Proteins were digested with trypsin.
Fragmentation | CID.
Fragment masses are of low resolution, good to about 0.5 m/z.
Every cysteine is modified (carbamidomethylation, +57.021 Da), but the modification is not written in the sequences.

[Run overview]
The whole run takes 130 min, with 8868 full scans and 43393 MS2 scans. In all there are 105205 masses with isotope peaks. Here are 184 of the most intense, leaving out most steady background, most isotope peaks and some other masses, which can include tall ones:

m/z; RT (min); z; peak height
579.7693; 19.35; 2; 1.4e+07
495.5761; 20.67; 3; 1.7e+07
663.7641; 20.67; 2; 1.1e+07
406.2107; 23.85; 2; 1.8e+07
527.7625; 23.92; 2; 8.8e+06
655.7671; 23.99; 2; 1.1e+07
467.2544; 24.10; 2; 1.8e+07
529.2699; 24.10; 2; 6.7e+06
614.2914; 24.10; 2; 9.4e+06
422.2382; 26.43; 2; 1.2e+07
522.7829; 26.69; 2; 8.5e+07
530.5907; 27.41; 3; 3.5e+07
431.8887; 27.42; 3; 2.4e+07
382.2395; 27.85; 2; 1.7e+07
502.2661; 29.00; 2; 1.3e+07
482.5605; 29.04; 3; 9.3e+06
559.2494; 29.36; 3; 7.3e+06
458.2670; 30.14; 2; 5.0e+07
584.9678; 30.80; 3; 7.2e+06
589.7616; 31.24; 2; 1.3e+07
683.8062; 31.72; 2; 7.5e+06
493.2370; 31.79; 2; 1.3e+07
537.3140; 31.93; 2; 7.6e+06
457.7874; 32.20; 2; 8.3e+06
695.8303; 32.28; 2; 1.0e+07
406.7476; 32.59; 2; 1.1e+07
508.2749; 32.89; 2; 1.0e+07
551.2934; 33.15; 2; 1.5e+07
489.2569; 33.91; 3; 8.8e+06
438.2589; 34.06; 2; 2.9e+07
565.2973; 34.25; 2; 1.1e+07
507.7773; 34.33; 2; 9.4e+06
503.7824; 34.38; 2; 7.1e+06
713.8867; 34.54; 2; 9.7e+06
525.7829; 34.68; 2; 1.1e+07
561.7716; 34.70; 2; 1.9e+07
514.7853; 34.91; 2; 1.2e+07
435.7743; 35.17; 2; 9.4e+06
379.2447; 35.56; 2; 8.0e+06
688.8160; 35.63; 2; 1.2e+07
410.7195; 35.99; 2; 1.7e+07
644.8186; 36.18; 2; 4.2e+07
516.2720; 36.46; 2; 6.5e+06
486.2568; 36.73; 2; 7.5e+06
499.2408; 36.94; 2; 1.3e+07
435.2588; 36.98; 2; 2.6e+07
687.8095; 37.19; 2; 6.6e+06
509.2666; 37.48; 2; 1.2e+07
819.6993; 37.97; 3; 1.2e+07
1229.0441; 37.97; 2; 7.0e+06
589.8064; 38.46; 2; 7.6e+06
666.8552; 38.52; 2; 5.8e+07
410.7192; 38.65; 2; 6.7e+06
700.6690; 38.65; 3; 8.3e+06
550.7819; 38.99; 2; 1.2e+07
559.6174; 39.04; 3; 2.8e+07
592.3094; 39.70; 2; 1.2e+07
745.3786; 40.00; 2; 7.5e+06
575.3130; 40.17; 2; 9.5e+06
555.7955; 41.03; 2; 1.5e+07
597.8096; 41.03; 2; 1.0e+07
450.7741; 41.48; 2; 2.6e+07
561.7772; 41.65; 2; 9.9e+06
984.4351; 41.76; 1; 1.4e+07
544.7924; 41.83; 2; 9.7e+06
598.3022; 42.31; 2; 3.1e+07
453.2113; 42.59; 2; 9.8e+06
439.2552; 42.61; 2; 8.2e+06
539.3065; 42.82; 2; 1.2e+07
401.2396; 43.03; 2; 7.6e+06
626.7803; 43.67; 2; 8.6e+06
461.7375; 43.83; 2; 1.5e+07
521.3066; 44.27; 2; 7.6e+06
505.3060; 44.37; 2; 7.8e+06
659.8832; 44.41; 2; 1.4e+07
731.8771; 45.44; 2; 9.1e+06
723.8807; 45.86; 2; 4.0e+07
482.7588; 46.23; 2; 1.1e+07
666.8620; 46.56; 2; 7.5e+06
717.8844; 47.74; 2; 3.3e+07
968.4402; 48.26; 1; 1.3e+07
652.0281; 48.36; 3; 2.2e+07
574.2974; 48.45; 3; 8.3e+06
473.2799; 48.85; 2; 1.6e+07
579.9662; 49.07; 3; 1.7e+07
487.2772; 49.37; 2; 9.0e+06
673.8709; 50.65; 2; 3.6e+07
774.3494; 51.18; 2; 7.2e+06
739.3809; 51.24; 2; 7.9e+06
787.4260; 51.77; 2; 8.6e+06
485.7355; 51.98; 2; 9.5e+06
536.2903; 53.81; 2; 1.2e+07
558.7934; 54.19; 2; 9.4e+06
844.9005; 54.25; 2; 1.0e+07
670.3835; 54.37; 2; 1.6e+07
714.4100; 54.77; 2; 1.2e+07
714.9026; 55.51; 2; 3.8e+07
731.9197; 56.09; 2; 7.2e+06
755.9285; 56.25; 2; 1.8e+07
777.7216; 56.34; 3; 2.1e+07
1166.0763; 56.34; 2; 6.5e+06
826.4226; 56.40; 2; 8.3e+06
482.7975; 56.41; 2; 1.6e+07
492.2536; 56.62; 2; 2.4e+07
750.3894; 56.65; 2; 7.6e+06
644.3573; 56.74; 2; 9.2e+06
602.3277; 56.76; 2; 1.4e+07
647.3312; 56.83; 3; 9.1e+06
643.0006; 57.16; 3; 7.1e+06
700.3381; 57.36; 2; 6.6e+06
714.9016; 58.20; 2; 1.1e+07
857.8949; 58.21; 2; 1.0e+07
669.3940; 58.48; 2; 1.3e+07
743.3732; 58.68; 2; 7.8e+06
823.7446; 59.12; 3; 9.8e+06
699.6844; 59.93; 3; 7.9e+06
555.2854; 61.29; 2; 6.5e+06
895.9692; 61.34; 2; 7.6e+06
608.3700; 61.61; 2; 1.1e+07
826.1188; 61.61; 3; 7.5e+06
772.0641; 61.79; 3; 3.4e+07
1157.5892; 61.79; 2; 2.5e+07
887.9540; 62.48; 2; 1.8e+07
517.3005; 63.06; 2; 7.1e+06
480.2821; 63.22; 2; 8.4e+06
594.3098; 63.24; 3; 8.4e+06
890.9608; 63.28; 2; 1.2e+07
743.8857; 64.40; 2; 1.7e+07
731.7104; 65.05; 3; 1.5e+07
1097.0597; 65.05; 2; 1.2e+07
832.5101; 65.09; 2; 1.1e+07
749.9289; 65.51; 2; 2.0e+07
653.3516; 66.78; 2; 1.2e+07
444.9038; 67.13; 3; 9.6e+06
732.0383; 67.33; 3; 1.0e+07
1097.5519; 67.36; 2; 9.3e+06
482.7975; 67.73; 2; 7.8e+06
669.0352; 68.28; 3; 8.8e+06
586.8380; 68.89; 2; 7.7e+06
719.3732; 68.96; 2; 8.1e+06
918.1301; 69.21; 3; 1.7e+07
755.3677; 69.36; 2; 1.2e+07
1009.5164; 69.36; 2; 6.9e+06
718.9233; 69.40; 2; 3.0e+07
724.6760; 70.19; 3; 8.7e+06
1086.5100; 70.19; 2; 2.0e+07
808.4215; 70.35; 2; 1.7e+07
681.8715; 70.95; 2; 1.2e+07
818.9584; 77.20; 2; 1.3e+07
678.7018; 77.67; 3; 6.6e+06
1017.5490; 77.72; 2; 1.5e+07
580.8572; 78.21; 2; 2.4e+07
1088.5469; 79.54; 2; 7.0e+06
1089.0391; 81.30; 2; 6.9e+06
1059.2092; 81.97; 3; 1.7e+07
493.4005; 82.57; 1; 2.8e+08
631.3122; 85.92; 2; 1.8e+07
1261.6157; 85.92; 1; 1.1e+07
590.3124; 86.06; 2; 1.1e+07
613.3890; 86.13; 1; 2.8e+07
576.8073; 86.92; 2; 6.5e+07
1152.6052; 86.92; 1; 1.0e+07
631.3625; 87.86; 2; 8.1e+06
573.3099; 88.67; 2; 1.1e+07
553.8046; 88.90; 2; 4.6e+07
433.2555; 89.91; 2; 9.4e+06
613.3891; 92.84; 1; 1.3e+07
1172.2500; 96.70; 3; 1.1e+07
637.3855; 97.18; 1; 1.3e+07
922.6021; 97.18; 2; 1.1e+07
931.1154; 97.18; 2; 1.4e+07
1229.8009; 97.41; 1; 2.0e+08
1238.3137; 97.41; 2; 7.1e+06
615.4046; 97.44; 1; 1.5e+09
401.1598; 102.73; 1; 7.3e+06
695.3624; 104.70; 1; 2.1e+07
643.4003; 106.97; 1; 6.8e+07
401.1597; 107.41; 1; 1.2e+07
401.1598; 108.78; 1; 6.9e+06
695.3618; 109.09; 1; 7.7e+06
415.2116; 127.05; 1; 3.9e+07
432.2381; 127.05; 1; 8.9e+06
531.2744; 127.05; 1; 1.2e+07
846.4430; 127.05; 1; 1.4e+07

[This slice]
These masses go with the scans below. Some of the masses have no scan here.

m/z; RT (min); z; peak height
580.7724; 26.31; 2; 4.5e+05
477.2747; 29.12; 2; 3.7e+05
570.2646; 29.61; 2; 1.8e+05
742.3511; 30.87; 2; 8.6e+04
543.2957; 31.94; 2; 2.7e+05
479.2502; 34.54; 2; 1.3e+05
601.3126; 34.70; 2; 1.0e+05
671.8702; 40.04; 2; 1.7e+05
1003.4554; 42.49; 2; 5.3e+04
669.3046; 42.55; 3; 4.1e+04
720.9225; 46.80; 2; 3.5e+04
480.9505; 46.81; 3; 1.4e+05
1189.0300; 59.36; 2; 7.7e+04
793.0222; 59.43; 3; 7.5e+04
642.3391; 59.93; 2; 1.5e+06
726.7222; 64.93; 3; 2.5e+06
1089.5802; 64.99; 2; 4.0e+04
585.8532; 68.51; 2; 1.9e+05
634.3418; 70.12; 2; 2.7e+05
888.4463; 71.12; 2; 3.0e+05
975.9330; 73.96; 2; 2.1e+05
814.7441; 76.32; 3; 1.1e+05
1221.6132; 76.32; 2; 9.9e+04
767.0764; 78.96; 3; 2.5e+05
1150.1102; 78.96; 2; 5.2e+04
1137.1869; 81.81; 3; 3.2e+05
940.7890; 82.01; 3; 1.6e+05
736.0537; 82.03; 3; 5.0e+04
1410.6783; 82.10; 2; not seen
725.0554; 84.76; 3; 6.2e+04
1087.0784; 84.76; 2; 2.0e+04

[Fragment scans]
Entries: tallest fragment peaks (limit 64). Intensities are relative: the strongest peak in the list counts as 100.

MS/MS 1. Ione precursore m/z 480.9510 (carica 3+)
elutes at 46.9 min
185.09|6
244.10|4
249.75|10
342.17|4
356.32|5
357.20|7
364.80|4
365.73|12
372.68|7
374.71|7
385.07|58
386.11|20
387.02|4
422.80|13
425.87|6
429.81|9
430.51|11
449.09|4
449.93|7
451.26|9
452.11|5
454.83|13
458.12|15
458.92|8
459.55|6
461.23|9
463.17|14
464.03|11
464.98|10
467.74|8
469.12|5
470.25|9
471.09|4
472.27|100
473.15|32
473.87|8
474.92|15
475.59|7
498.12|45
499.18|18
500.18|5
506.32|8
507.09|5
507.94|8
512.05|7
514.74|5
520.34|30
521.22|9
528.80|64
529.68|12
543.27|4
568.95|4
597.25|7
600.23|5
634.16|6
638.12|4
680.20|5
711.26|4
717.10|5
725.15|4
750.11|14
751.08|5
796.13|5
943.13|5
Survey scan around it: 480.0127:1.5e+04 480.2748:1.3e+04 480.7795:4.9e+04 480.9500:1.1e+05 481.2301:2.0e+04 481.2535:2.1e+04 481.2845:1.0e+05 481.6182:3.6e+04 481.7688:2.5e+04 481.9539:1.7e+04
Peptide: KANLM(ox)VGNVLPLR
Assignment confidence: 99%
Peak identities:
y4 2+: 249.75
y6 2+: 356.32
b7 2+: 365.73
y3 or y7 2+: 385.07
b8 2+: 422.80
b9-H2O 2+: 463.17
b9 2+: 472.27
precursor-H2O 3+: 474.92
y4: 498.12
y4 iso1: 499.18
y9 2+: 507.94
b10 2+: 528.80

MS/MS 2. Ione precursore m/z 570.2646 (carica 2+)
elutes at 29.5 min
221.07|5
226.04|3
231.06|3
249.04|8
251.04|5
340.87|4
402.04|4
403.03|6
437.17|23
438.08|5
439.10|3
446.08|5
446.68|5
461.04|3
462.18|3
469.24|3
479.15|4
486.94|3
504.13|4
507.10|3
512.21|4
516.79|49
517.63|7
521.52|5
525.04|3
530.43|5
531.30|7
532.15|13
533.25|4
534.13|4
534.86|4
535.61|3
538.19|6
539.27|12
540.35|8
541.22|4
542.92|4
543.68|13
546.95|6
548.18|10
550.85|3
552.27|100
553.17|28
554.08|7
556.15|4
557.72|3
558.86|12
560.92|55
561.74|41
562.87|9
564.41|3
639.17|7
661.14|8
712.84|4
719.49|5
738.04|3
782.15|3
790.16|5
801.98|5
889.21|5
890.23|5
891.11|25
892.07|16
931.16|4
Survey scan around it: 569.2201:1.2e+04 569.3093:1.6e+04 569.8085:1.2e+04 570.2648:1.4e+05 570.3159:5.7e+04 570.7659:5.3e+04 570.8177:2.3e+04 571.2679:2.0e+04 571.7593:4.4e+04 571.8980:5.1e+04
Peptide: FTTEEEIDR
Assignment confidence: 99%
Peak identities:
a2: 221.07
b2-H2O: 231.06
b2: 249.04
y3: 403.03
y7-H2O 2+: 437.17
b4-H2O: 461.04
b4: 479.15
y4: 532.15
y4 iso1: 533.25
precursor-H2O 2+: 560.92
y5: 661.14
y6: 790.16
y7: 891.11
y7 iso1: 892.07

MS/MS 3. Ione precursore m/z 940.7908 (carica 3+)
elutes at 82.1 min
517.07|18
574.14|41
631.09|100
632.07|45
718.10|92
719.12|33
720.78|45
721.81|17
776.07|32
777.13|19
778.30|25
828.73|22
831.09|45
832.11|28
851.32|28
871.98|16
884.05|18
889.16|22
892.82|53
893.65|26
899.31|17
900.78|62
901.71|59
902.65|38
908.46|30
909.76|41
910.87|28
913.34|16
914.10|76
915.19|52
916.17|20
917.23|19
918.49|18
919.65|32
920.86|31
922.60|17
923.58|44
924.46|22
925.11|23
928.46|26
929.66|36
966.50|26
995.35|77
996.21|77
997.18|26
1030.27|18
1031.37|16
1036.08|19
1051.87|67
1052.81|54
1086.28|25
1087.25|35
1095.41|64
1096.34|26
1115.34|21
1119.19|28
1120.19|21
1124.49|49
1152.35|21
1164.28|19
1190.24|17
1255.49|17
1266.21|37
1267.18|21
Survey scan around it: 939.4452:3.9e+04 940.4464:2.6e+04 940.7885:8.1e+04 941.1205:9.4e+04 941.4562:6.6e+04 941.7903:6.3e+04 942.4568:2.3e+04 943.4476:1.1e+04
Peptide: DSNLM(ox)AQLFQTDPELAQAISGGDLNR
Assignment confidence: 99%
Peak identities:
y4: 517.07
y5: 574.14
y6: 631.09
y6 iso1: 632.07
y7: 718.10
y7 iso1: 719.12
y14 2+: 720.78
b7: 776.07
b7 iso1: 777.13
y15 2+: 778.30
y16 2+: 828.73
y8: 831.09
y8 iso1: 832.11
b15-H2O 2+: 851.32
b8: 889.16
y17 2+: 892.82
y18 2+: 966.50
b18 2+: 995.35
y10: 1030.27
b19 2+: 1051.87
y20 2+: 1087.25
b20 2+: 1095.41
b21 2+: 1124.49
b22 2+: 1152.35
b10: 1164.28
b24 2+: 1266.21

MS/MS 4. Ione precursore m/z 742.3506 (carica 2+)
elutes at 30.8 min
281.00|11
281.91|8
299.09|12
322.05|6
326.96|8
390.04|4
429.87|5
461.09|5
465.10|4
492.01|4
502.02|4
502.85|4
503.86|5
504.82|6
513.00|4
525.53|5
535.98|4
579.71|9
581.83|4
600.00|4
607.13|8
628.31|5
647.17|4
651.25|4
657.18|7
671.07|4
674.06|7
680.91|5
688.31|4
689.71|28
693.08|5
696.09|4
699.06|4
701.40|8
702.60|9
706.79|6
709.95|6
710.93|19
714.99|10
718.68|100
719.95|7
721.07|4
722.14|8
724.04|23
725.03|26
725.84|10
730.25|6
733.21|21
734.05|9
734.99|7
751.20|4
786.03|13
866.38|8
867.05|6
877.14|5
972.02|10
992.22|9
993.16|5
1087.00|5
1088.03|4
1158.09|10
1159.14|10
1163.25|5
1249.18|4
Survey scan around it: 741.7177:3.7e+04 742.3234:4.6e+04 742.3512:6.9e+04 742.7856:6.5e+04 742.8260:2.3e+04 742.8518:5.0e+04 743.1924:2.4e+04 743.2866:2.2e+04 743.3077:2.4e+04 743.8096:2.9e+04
Peptide: M(ox)SSGIDTESVATAAK
Assignment confidence: 50%
Alternatives: another sequence or form, probability 50%
Peak identities:
b3: 322.05
y4: 390.04
y5: 461.09
y12 2+: 581.83
b6: 607.13
precursor-H2O 2+: 733.21
y10: 992.22
y10 iso1: 993.16

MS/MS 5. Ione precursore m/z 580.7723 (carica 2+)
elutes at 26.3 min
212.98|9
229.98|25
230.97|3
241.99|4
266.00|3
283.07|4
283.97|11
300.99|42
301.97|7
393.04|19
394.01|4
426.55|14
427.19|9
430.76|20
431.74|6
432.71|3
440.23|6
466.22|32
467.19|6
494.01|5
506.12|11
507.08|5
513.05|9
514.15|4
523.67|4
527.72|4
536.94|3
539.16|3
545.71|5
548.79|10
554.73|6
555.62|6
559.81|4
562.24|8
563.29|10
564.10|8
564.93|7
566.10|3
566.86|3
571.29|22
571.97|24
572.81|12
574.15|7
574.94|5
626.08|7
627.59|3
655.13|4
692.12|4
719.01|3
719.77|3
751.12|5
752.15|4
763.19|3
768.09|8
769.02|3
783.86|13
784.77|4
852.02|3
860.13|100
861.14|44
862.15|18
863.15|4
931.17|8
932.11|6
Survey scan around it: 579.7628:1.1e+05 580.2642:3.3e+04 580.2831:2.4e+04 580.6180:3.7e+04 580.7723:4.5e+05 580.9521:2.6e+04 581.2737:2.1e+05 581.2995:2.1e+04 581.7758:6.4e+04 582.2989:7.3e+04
Peptide: NDAPDAAIAM(ox)R
Assignment confidence: 99%
Peak identities:
b2-NH3: 212.98
b2: 229.98
b3-NH3: 283.97
b3: 300.99
y3: 393.04
y3 iso1: 394.01
y8 2+: 430.76
y9 2+: 466.22
y4: 506.12
y4 iso1: 507.08
b5: 513.05
precursor-H2O 2+: 571.97
b7: 655.13
b8-NH3: 751.12
y7: 763.19
b8: 768.09
b8 iso1: 769.02
y8: 860.13
y8 iso1: 861.14

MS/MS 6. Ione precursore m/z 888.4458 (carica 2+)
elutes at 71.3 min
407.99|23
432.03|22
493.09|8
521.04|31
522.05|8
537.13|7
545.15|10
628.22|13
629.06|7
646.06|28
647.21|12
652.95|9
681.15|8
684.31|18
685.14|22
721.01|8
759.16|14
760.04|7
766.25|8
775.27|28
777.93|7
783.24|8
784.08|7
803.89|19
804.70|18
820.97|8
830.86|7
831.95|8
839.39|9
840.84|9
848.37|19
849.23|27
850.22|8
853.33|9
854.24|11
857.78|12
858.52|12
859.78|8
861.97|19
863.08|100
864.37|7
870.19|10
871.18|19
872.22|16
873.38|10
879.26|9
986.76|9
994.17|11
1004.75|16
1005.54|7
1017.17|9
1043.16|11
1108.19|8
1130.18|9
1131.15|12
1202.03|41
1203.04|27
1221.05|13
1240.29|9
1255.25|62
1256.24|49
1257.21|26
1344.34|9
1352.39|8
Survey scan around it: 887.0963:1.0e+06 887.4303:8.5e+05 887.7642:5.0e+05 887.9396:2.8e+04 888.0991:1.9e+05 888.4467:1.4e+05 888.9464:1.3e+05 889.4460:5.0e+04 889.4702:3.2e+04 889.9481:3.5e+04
Peptide: no reliable match

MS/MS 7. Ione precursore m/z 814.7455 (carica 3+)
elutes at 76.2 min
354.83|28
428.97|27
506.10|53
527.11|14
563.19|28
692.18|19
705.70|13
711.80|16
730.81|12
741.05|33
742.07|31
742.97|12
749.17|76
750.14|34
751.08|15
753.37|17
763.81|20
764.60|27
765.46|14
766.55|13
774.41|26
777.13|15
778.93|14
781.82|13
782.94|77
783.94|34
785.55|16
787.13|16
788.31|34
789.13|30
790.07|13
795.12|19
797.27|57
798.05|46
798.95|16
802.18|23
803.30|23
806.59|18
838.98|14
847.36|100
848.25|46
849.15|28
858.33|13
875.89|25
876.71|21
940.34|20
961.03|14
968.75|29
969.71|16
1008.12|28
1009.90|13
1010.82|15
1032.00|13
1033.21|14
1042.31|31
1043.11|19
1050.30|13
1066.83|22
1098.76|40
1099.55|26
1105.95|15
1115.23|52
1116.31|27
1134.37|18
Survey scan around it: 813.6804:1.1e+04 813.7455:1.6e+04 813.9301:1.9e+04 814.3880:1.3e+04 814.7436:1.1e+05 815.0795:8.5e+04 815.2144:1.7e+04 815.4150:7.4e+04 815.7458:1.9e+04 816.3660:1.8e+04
Peptide: NVVDGSTTYDSATVAIVGEGFLAR
Assignment confidence: 90%
Peak identities:
y4: 506.10
y5: 563.19
y6: 692.18
b14 2+: 705.70
b15 2+: 741.05
y7: 749.17
y7 iso1: 750.14
y15 2+: 753.37
b17 2+: 847.36
y8: 848.25
y8 iso1: 849.15
b18 2+: 875.89
b19 2+: 940.34
b20 2+: 968.75
y20 2+: 1008.12
b21 2+: 1042.31
b22 2+: 1098.76
y22 2+: 1115.23
b23 2+: 1134.37

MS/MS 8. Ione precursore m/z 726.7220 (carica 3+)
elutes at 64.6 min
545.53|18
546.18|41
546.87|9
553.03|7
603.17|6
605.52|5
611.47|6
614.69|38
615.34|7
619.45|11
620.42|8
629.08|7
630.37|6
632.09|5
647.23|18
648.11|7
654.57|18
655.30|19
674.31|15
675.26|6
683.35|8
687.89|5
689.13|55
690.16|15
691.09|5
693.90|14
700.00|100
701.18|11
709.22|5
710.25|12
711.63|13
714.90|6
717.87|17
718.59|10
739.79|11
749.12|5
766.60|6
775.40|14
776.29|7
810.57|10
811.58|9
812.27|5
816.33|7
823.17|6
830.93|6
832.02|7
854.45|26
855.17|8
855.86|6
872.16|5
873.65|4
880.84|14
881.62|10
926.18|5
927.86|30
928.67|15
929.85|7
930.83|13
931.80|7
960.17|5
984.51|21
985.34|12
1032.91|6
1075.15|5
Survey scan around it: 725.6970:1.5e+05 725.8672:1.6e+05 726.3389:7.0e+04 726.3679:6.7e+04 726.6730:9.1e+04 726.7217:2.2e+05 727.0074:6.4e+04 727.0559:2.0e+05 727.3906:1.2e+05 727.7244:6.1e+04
Peptide: IPLFSAAGLPHNEIAAQICR
Assignment confidence: 99%
Peak identities:
y11 2+: 654.57
b13 2+: 674.31
y19 3+: 689.13
b7 or y6-H2O: 700.00
y6: 717.87
y13 2+: 739.79
y14 2+: 775.40
y15 2+: 810.57
y16 2+: 854.45
y17 2+: 927.86
y8: 960.17
y18 2+: 984.51
y19 2+: 1032.91

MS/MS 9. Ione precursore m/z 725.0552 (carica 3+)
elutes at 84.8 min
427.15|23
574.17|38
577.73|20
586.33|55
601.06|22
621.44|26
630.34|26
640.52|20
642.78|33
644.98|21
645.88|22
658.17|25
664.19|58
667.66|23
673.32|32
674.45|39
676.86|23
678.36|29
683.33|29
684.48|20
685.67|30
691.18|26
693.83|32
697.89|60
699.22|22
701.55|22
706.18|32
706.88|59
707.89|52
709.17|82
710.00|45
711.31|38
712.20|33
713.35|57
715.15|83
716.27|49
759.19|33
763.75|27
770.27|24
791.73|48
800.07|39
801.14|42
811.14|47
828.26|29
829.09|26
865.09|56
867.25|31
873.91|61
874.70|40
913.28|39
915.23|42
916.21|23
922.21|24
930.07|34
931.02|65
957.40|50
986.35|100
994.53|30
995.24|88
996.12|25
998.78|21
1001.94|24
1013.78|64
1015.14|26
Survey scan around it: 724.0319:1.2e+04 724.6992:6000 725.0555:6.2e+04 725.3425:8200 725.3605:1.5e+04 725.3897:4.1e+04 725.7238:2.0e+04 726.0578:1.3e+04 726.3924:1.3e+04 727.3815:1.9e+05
Peptide: AIEIFEDIAQQSLNNNLLK
Assignment confidence: 99%
Peak identities:
b4: 427.15
b5: 574.17
y10 2+: 586.33
y5: 601.06
b12 2+: 673.32
y12 2+: 678.36
y6: 715.15
y6 iso1: 716.27
y14 2+ or b7-H2O: 800.07
y7: 828.26
y15 2+: 873.91
y8: 915.23
y8 iso1: 916.21
b17 2+: 957.40
y17 2+: 995.24
b18 2+: 1013.78

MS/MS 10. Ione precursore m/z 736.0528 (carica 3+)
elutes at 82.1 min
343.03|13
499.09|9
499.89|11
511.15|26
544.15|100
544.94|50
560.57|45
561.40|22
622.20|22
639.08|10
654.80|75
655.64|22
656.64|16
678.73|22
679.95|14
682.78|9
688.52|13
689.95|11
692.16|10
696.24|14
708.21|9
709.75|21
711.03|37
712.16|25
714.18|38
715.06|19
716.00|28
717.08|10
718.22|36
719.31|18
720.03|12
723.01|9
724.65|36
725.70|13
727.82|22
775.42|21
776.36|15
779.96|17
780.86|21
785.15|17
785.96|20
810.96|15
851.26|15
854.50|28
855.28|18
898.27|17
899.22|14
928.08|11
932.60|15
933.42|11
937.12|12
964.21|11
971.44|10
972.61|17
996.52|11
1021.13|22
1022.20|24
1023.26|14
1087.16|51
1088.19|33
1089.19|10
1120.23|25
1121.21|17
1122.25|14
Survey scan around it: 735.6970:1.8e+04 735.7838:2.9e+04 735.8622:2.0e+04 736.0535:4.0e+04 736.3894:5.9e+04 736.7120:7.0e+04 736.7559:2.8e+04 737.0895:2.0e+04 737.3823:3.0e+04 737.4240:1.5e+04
Peptide: (fo)-IPLFSAAGLPHNEIAAQICR
Assignment confidence: 35%
Alternatives: another sequence or form, probability 65%
Peak identities:
y11 2+: 654.80
b13 2+: 688.52
y12 2+: 711.03
y6: 718.22
y6 iso1: 719.31
y14 2+: 775.42
y15 2+: 810.96
y16 2+: 854.50

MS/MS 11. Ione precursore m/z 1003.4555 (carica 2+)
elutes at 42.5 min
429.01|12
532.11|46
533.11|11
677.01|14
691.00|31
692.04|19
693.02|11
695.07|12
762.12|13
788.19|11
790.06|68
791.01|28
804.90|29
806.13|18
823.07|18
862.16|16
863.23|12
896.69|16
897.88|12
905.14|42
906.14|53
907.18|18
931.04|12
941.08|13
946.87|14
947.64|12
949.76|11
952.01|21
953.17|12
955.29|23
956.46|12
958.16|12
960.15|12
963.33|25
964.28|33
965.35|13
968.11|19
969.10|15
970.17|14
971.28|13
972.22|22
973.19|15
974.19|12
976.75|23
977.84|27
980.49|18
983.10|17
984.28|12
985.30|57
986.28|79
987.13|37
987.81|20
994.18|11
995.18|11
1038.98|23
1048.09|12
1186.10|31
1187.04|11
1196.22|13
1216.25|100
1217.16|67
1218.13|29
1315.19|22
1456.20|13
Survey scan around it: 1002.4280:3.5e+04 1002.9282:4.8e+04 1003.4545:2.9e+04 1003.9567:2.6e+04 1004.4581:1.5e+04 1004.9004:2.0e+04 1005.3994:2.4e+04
Peptide: (ac)-ATDVDM(ox)VPAGEGSSVGGPSSK
Assignment confidence: 90%
Peak identities:
b4: 429.01
y6: 532.11
y6 iso1: 533.11
b6: 691.00
a7: 762.12
y9-NH3: 788.19
b7: 790.06
b7 iso1: 791.01
y10: 862.16
y20 2+: 946.87
b9: 958.16
precursor-H2O 2+: 994.18
y12: 1048.09
y14: 1216.25
y14 iso1: 1217.16

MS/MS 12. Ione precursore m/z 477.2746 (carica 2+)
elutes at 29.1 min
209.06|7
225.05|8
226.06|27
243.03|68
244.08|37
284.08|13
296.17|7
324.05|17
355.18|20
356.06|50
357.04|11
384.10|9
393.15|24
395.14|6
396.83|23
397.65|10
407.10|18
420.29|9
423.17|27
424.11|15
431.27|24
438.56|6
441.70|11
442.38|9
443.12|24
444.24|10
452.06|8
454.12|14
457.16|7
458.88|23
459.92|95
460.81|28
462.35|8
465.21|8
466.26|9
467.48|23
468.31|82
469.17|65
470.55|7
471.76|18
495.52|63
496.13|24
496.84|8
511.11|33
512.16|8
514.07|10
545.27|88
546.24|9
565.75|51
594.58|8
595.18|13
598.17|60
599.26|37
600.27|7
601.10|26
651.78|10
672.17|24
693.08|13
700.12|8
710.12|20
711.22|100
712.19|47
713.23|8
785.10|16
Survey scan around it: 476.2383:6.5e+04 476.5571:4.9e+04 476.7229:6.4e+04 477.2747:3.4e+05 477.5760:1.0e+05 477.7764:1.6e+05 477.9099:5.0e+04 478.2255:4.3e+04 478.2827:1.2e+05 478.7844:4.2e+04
Peptide: NQLSGPLPK
Assignment confidence: 98%
Peak identities:
b2-H2O: 225.05
y2-H2O or b2-NH3: 226.06
b2: 243.03
y2: 244.08
b3: 356.06
y8 2+: 420.29
b4: 443.12
b4 iso1: 444.24
y4: 454.12
precursor-H2O 2+: 468.31
y5: 511.11
y5 iso1: 512.16
y6: 598.17
y7: 711.22
y7 iso1: 712.19

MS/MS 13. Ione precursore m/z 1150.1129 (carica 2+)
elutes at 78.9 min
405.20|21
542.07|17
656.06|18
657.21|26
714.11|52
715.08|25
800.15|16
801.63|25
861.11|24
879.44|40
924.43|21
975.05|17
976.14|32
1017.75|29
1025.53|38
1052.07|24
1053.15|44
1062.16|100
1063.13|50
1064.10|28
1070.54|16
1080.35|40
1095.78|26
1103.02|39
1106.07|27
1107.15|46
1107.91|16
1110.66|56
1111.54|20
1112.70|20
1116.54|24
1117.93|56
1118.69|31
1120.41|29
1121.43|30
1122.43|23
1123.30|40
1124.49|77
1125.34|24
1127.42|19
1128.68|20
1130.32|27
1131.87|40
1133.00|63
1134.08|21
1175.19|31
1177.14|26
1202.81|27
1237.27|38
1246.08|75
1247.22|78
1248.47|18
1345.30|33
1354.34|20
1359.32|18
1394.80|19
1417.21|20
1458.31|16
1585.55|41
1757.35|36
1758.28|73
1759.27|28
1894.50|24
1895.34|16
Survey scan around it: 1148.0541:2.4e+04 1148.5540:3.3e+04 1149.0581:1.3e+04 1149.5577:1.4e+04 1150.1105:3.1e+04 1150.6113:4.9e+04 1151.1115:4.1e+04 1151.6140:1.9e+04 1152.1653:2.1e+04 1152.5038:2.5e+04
Peptide: ITLDVPSDLVALSNM(ox)PVIEEK
Assignment confidence: 99%
Peak identities:
b5: 542.07
y6: 714.11
y6 iso1: 715.08
y7: 861.11
y16 2+: 879.44
y8: 975.05
b10: 1053.15
y9: 1062.16
y9 iso1: 1063.13
b11: 1124.49
b11 iso1: 1125.34
y10: 1175.19
b12: 1237.27
y12: 1345.30
y13: 1458.31
b15: 1585.55

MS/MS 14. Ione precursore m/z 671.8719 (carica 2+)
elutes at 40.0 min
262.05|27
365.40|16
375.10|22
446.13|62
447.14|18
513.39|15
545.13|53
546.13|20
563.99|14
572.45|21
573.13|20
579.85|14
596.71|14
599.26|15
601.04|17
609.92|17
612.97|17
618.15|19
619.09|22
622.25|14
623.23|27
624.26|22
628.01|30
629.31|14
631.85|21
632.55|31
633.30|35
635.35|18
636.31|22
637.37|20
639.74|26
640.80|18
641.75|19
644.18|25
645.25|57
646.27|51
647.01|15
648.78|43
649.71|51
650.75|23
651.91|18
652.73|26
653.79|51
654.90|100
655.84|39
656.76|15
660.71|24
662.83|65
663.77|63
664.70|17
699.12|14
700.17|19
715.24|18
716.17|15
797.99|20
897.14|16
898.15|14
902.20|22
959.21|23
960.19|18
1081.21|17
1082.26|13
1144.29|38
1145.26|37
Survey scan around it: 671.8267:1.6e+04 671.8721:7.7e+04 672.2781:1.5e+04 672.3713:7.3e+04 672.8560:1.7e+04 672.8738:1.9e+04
Peptide: VVGQDEAVVAISR
Assignment confidence: 99%
Peak identities:
y2: 262.05
y3: 375.10
y4: 446.13
y4 iso1: 447.14
y5: 545.13
y5 iso1: 546.13
y12 2+: 622.25
b6: 628.01
y6: 644.18
precursor-H2O 2+: 662.83
b7: 699.12
y7: 715.24
b9: 897.14
y9: 959.21
b11: 1081.21
b11 iso1: 1082.26
y11: 1144.29

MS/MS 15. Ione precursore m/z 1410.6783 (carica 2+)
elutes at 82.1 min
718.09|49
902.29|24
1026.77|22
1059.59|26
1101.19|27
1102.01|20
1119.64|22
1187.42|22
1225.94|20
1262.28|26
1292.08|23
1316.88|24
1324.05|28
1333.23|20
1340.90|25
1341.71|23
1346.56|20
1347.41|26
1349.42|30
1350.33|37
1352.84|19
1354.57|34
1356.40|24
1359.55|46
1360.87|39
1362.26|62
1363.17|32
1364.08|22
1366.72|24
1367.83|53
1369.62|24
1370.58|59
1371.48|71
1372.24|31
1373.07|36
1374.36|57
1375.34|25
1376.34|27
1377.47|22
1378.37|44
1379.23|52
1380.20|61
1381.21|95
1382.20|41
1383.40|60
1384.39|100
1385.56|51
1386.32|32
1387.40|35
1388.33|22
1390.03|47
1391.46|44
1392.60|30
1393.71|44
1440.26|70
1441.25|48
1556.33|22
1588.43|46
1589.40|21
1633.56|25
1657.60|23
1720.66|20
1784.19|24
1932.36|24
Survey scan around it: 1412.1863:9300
Peptide: DSNLM(ox)AQLFQTDPELAQAISGGDLNR
Assignment confidence: 60%
Alternatives: another sequence or form, probability 40%
Peak identities:
y7: 718.09
y9: 902.29
y11: 1101.19
y11 iso1: 1102.01
y25 2+: 1352.84
b12-H2O: 1362.26
b12-H2O iso1: 1363.17
b12: 1380.20
y14: 1440.26
y14 iso1: 1441.25
b14-H2O: 1588.43

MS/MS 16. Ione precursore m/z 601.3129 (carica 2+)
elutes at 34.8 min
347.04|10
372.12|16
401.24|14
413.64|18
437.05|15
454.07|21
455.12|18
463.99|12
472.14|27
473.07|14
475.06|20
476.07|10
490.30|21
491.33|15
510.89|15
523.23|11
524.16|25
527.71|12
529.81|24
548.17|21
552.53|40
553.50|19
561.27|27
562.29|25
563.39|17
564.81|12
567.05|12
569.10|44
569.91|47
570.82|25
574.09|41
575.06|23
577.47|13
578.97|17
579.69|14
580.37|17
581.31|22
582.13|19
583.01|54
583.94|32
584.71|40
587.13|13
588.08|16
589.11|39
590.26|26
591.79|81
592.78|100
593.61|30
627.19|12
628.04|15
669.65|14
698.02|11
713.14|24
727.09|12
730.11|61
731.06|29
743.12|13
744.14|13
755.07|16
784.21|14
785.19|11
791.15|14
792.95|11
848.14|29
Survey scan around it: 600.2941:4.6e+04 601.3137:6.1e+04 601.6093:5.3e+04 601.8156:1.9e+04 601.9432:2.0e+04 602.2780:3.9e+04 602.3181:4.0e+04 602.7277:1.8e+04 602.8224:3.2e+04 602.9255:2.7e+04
Peptide: GVDSIGVVQDGR
Assignment confidence: 90%
Peak identities:
y3: 347.04
b5-H2O: 454.07
b5: 472.14
y4: 475.06
y5: 574.09
b7: 628.04
y7: 730.11
y7 iso1: 731.06

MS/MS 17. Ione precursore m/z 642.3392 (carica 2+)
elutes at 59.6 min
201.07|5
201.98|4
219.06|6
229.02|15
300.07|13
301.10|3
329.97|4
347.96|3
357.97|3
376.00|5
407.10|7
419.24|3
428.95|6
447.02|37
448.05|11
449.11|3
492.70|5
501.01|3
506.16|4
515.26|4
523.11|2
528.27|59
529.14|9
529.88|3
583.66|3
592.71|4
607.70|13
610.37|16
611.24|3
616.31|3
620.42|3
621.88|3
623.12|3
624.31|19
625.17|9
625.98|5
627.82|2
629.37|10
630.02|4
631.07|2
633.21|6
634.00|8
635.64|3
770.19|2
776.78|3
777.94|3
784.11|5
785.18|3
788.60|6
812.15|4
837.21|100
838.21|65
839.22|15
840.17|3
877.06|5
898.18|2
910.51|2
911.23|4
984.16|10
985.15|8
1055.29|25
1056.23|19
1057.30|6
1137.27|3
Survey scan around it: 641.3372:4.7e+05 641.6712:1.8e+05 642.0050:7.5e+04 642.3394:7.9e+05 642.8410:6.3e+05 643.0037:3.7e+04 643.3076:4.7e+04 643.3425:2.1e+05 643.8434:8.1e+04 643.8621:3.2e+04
Peptide: VEAM(ox)PSFVFLK
Assignment confidence: 99%
Peak identities:
a2: 201.07
b2: 229.02
b3: 300.07
y3: 407.10
b4-H2O: 428.95
b4: 447.02
b4 iso1: 448.05
y4: 506.16
y9 2+: 528.27
y10 2+: 592.71
y7: 837.21
y7 iso1: 838.21
y8: 984.16
y8 iso1: 985.15
y9: 1055.29
y9 iso1: 1056.23

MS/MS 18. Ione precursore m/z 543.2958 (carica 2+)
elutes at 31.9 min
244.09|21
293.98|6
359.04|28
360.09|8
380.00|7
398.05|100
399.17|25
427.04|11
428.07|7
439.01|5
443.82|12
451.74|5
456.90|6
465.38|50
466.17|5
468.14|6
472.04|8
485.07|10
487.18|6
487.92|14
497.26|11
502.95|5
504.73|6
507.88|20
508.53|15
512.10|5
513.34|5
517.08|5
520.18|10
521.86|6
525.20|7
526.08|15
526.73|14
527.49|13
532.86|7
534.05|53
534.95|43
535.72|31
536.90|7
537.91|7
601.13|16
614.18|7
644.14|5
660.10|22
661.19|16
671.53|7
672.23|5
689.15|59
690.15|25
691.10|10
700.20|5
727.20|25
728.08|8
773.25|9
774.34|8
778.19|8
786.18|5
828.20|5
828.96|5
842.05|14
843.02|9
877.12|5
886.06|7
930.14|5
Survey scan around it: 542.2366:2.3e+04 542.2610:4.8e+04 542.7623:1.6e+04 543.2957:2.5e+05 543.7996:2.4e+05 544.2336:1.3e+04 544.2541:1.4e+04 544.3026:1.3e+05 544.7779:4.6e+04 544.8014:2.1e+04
Peptide: GVTQVEIDPK
Assignment confidence: 99%
Peak identities:
y2: 244.09
y3: 359.04
y3 iso1: 360.09
y8 2+: 465.38
b5-NH3: 468.14
y4: 472.04
b5: 485.07
precursor-H2O 2+: 534.05
y5: 601.13
b6: 614.18
y6: 700.20
b7: 727.20
b7 iso1: 728.08
y7: 828.20

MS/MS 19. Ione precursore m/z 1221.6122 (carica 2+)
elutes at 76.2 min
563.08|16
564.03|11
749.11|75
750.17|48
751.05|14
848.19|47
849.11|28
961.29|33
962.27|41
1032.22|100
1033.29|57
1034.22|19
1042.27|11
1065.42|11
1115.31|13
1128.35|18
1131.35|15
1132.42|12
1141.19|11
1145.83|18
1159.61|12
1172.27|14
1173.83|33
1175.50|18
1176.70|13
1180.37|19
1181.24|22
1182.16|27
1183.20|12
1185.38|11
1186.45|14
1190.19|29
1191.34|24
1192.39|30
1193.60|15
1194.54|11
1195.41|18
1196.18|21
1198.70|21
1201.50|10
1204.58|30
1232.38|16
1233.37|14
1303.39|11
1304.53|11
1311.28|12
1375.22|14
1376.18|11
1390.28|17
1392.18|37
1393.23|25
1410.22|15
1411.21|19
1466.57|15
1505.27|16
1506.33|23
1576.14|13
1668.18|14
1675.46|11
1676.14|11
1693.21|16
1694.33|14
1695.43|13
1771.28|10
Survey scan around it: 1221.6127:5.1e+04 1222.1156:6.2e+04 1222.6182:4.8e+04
The same neutral mass as scan 7, at another charge and at about the same time. Shared peaks include that scan's y5, y7 and y8.
Peptide: NVVDGSTTYDSATVAIVGEGFLAR
Assignment confidence: 90%
Peak identities:
y5: 563.08
y7: 749.11
y8: 848.19
y8 iso1: 849.11
y9: 961.29
y10: 1032.22
y10 iso1: 1033.29
y21 2+: 1065.42
y11: 1131.35
y11 iso1: 1132.42
b12-H2O: 1192.39
y12: 1232.38
y12 iso1: 1233.37
y13: 1303.39
y13 iso1: 1304.53
b13: 1311.28
b14: 1410.22
b17-H2O: 1675.46

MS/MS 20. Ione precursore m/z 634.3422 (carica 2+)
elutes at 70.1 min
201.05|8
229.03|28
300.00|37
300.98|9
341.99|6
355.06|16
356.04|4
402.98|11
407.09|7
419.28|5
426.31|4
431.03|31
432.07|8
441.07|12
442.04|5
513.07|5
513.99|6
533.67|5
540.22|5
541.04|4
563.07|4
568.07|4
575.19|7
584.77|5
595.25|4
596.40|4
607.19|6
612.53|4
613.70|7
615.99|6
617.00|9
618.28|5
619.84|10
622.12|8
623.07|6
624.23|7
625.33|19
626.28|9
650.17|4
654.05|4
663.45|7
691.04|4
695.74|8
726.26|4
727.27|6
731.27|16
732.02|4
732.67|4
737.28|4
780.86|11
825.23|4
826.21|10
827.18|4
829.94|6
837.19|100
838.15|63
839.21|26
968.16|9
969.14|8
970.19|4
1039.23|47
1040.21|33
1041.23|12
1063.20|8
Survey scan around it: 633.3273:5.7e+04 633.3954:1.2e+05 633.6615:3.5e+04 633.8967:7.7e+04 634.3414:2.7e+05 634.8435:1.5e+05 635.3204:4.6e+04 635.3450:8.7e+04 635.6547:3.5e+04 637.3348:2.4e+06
Against scan 17, this peptide measures about 15.99 Da lighter. Recurring here: that scan's b2, b3, y3 and y7. Moved by the same mass, divided by the ion's charge: that scan's b4 to 431.03, y8 to 968.16, y9 to 1039.23, y10 2+ to 584.77.
Peptide: VEAMPSFVFLK
Assignment confidence: 90%
Peak identities:
a2: 201.05
b2: 229.03
b3: 300.00
a4: 402.98
y3: 407.09
b4: 431.03
b4 iso1: 432.07
y10 2+: 584.77
precursor-H2O 2+: 625.33
y7: 837.19
y7 iso1: 838.15
y8: 968.16
y9: 1039.23
y9 iso1: 1040.21

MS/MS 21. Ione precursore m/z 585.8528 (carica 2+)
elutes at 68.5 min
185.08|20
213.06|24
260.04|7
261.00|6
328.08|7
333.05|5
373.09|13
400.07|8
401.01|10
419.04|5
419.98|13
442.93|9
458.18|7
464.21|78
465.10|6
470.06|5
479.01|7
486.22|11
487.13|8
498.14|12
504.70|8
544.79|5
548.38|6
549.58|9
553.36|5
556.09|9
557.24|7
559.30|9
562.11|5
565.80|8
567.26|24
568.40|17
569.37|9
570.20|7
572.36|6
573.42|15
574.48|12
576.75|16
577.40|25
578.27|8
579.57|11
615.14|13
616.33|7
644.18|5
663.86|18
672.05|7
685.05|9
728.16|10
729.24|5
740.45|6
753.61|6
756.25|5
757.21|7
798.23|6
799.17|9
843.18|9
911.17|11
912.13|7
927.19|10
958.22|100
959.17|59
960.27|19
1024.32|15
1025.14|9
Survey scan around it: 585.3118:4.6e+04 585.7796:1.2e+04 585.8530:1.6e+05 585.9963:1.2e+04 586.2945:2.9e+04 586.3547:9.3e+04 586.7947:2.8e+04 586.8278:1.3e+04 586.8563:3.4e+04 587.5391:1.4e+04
Peptide: LVDDLEILIK
Assignment confidence: 90%
Alternatives: LVDDIEILIK, probability 10%
The I/L forms fit the peaks equally well.
Peak identities under the best match:
a2: 185.08
b2: 213.06
y2: 260.04
b3: 328.08
y3: 373.09
b4: 442.93
y4: 486.22
b5: 556.09
precursor-H2O 2+: 576.75
y5: 615.14
y5 iso1: 616.33
b6: 685.05
y6: 728.16
y6 iso1: 729.24
b7: 798.23
y7: 843.18
b8: 911.17
b8 iso1: 912.13
y8: 958.22
y8 iso1: 959.17
b9: 1024.32
b9 iso1: 1025.14

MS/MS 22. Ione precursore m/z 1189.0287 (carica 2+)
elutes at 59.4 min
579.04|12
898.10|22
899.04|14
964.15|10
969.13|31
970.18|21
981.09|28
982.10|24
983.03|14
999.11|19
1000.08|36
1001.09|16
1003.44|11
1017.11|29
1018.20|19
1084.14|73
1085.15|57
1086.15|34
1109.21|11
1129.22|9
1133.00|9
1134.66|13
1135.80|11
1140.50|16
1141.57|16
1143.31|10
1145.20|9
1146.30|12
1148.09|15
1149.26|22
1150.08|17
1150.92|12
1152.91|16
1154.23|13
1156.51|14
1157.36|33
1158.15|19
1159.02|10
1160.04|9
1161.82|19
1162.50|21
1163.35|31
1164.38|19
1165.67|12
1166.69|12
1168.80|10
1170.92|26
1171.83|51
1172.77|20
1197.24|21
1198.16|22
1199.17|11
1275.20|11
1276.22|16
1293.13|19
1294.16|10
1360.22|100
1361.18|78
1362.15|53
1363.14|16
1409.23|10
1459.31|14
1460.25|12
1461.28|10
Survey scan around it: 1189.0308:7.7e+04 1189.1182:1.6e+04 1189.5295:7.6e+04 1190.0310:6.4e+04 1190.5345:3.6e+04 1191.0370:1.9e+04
Peptide: EEIDENSTVYIDAGM(ox)DGLAYR
Assignment confidence: 90%
Peak identities:
y5: 579.04
y8: 898.10
y8 iso1: 899.04
y9: 969.13
y9 iso1: 970.18
b9-H2O: 999.11
b9-NH3: 1000.08
b9-NH3 iso1: 1001.09
b9: 1017.11
b9 iso1: 1018.20
y10: 1084.14
y10 iso1: 1085.15
y11: 1197.24
y12: 1360.22
y12 iso1: 1361.18
y13: 1459.31
y13 iso1: 1460.25

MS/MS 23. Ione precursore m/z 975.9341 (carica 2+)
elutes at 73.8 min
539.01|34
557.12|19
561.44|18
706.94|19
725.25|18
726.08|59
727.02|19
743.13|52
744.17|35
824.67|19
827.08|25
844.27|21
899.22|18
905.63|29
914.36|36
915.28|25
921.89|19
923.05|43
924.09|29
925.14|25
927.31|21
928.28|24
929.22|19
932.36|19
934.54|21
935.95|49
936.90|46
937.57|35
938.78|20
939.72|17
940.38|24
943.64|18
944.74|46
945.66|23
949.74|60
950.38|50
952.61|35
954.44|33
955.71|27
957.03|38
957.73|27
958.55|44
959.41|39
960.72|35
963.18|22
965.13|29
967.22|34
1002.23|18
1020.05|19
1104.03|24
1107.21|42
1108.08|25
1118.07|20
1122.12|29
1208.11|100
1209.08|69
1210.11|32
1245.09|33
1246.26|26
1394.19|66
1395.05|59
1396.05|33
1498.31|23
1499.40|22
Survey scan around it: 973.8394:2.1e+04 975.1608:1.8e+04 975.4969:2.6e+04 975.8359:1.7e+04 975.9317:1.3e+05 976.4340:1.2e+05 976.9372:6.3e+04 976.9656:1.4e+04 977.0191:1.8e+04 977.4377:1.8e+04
Peptide: DNLTLWTSDAQDQLDES
Assignment confidence: 90%
Peak identities:
b5-H2O: 539.01
b5: 557.12
b6-H2O: 725.25
b6-NH3: 726.08
b6-NH3 iso1: 727.02
b6: 743.13
b7-NH3: 827.08
b7: 844.27
y9-H2O: 1002.23
y9: 1020.05
y10: 1107.21
y10 iso1: 1108.08
y11: 1208.11
y11 iso1: 1209.08
y12: 1394.19
y12 iso1: 1395.05

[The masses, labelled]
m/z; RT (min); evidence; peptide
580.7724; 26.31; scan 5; NDAPDAAIAM(ox)R
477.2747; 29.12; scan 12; NQLSGPLPK
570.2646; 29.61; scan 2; FTTEEEIDR
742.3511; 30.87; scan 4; M(ox)SSGIDTESVATAAK (uncertain)
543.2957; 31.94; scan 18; GVTQVEIDPK
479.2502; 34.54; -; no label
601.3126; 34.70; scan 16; GVDSIGVVQDGR
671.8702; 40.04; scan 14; VVGQDEAVVAISR
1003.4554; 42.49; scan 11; (ac)-ATDVDM(ox)VPAGEGSSVGGPSSK
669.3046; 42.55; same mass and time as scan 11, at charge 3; (ac)-ATDVDM(ox)VPAGEGSSVGGPSSK
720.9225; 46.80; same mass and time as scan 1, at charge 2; KANLM(ox)VGNVLPLR
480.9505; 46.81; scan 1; KANLM(ox)VGNVLPLR
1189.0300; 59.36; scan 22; EEIDENSTVYIDAGM(ox)DGLAYR
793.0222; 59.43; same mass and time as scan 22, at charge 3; EEIDENSTVYIDAGM(ox)DGLAYR
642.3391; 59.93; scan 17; VEAM(ox)PSFVFLK
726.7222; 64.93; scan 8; IPLFSAAGLPHNEIAAQICR
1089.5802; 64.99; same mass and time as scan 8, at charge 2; IPLFSAAGLPHNEIAAQICR
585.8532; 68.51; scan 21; LVDDLEILIK
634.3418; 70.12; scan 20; VEAMPSFVFLK
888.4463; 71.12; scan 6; no label
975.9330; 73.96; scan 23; DNLTLWTSDAQDQLDES
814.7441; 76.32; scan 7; NVVDGSTTYDSATVAIVGEGFLAR
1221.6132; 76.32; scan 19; NVVDGSTTYDSATVAIVGEGFLAR
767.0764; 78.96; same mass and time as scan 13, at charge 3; ITLDVPSDLVALSNM(ox)PVIEEK
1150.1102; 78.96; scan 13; ITLDVPSDLVALSNM(ox)PVIEEK
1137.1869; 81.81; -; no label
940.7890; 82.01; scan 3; DSNLM(ox)AQLFQTDPELAQAISGGDLNR
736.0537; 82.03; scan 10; (fo)-IPLFSAAGLPHNEIAAQICR (only a guess)
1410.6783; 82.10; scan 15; DSNLM(ox)AQLFQTDPELAQAISGGDLNR (uncertain)
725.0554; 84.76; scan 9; AIEIFEDIAQQSLNNNLLK
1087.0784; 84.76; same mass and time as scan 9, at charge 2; AIEIFEDIAQQSLNNNLLK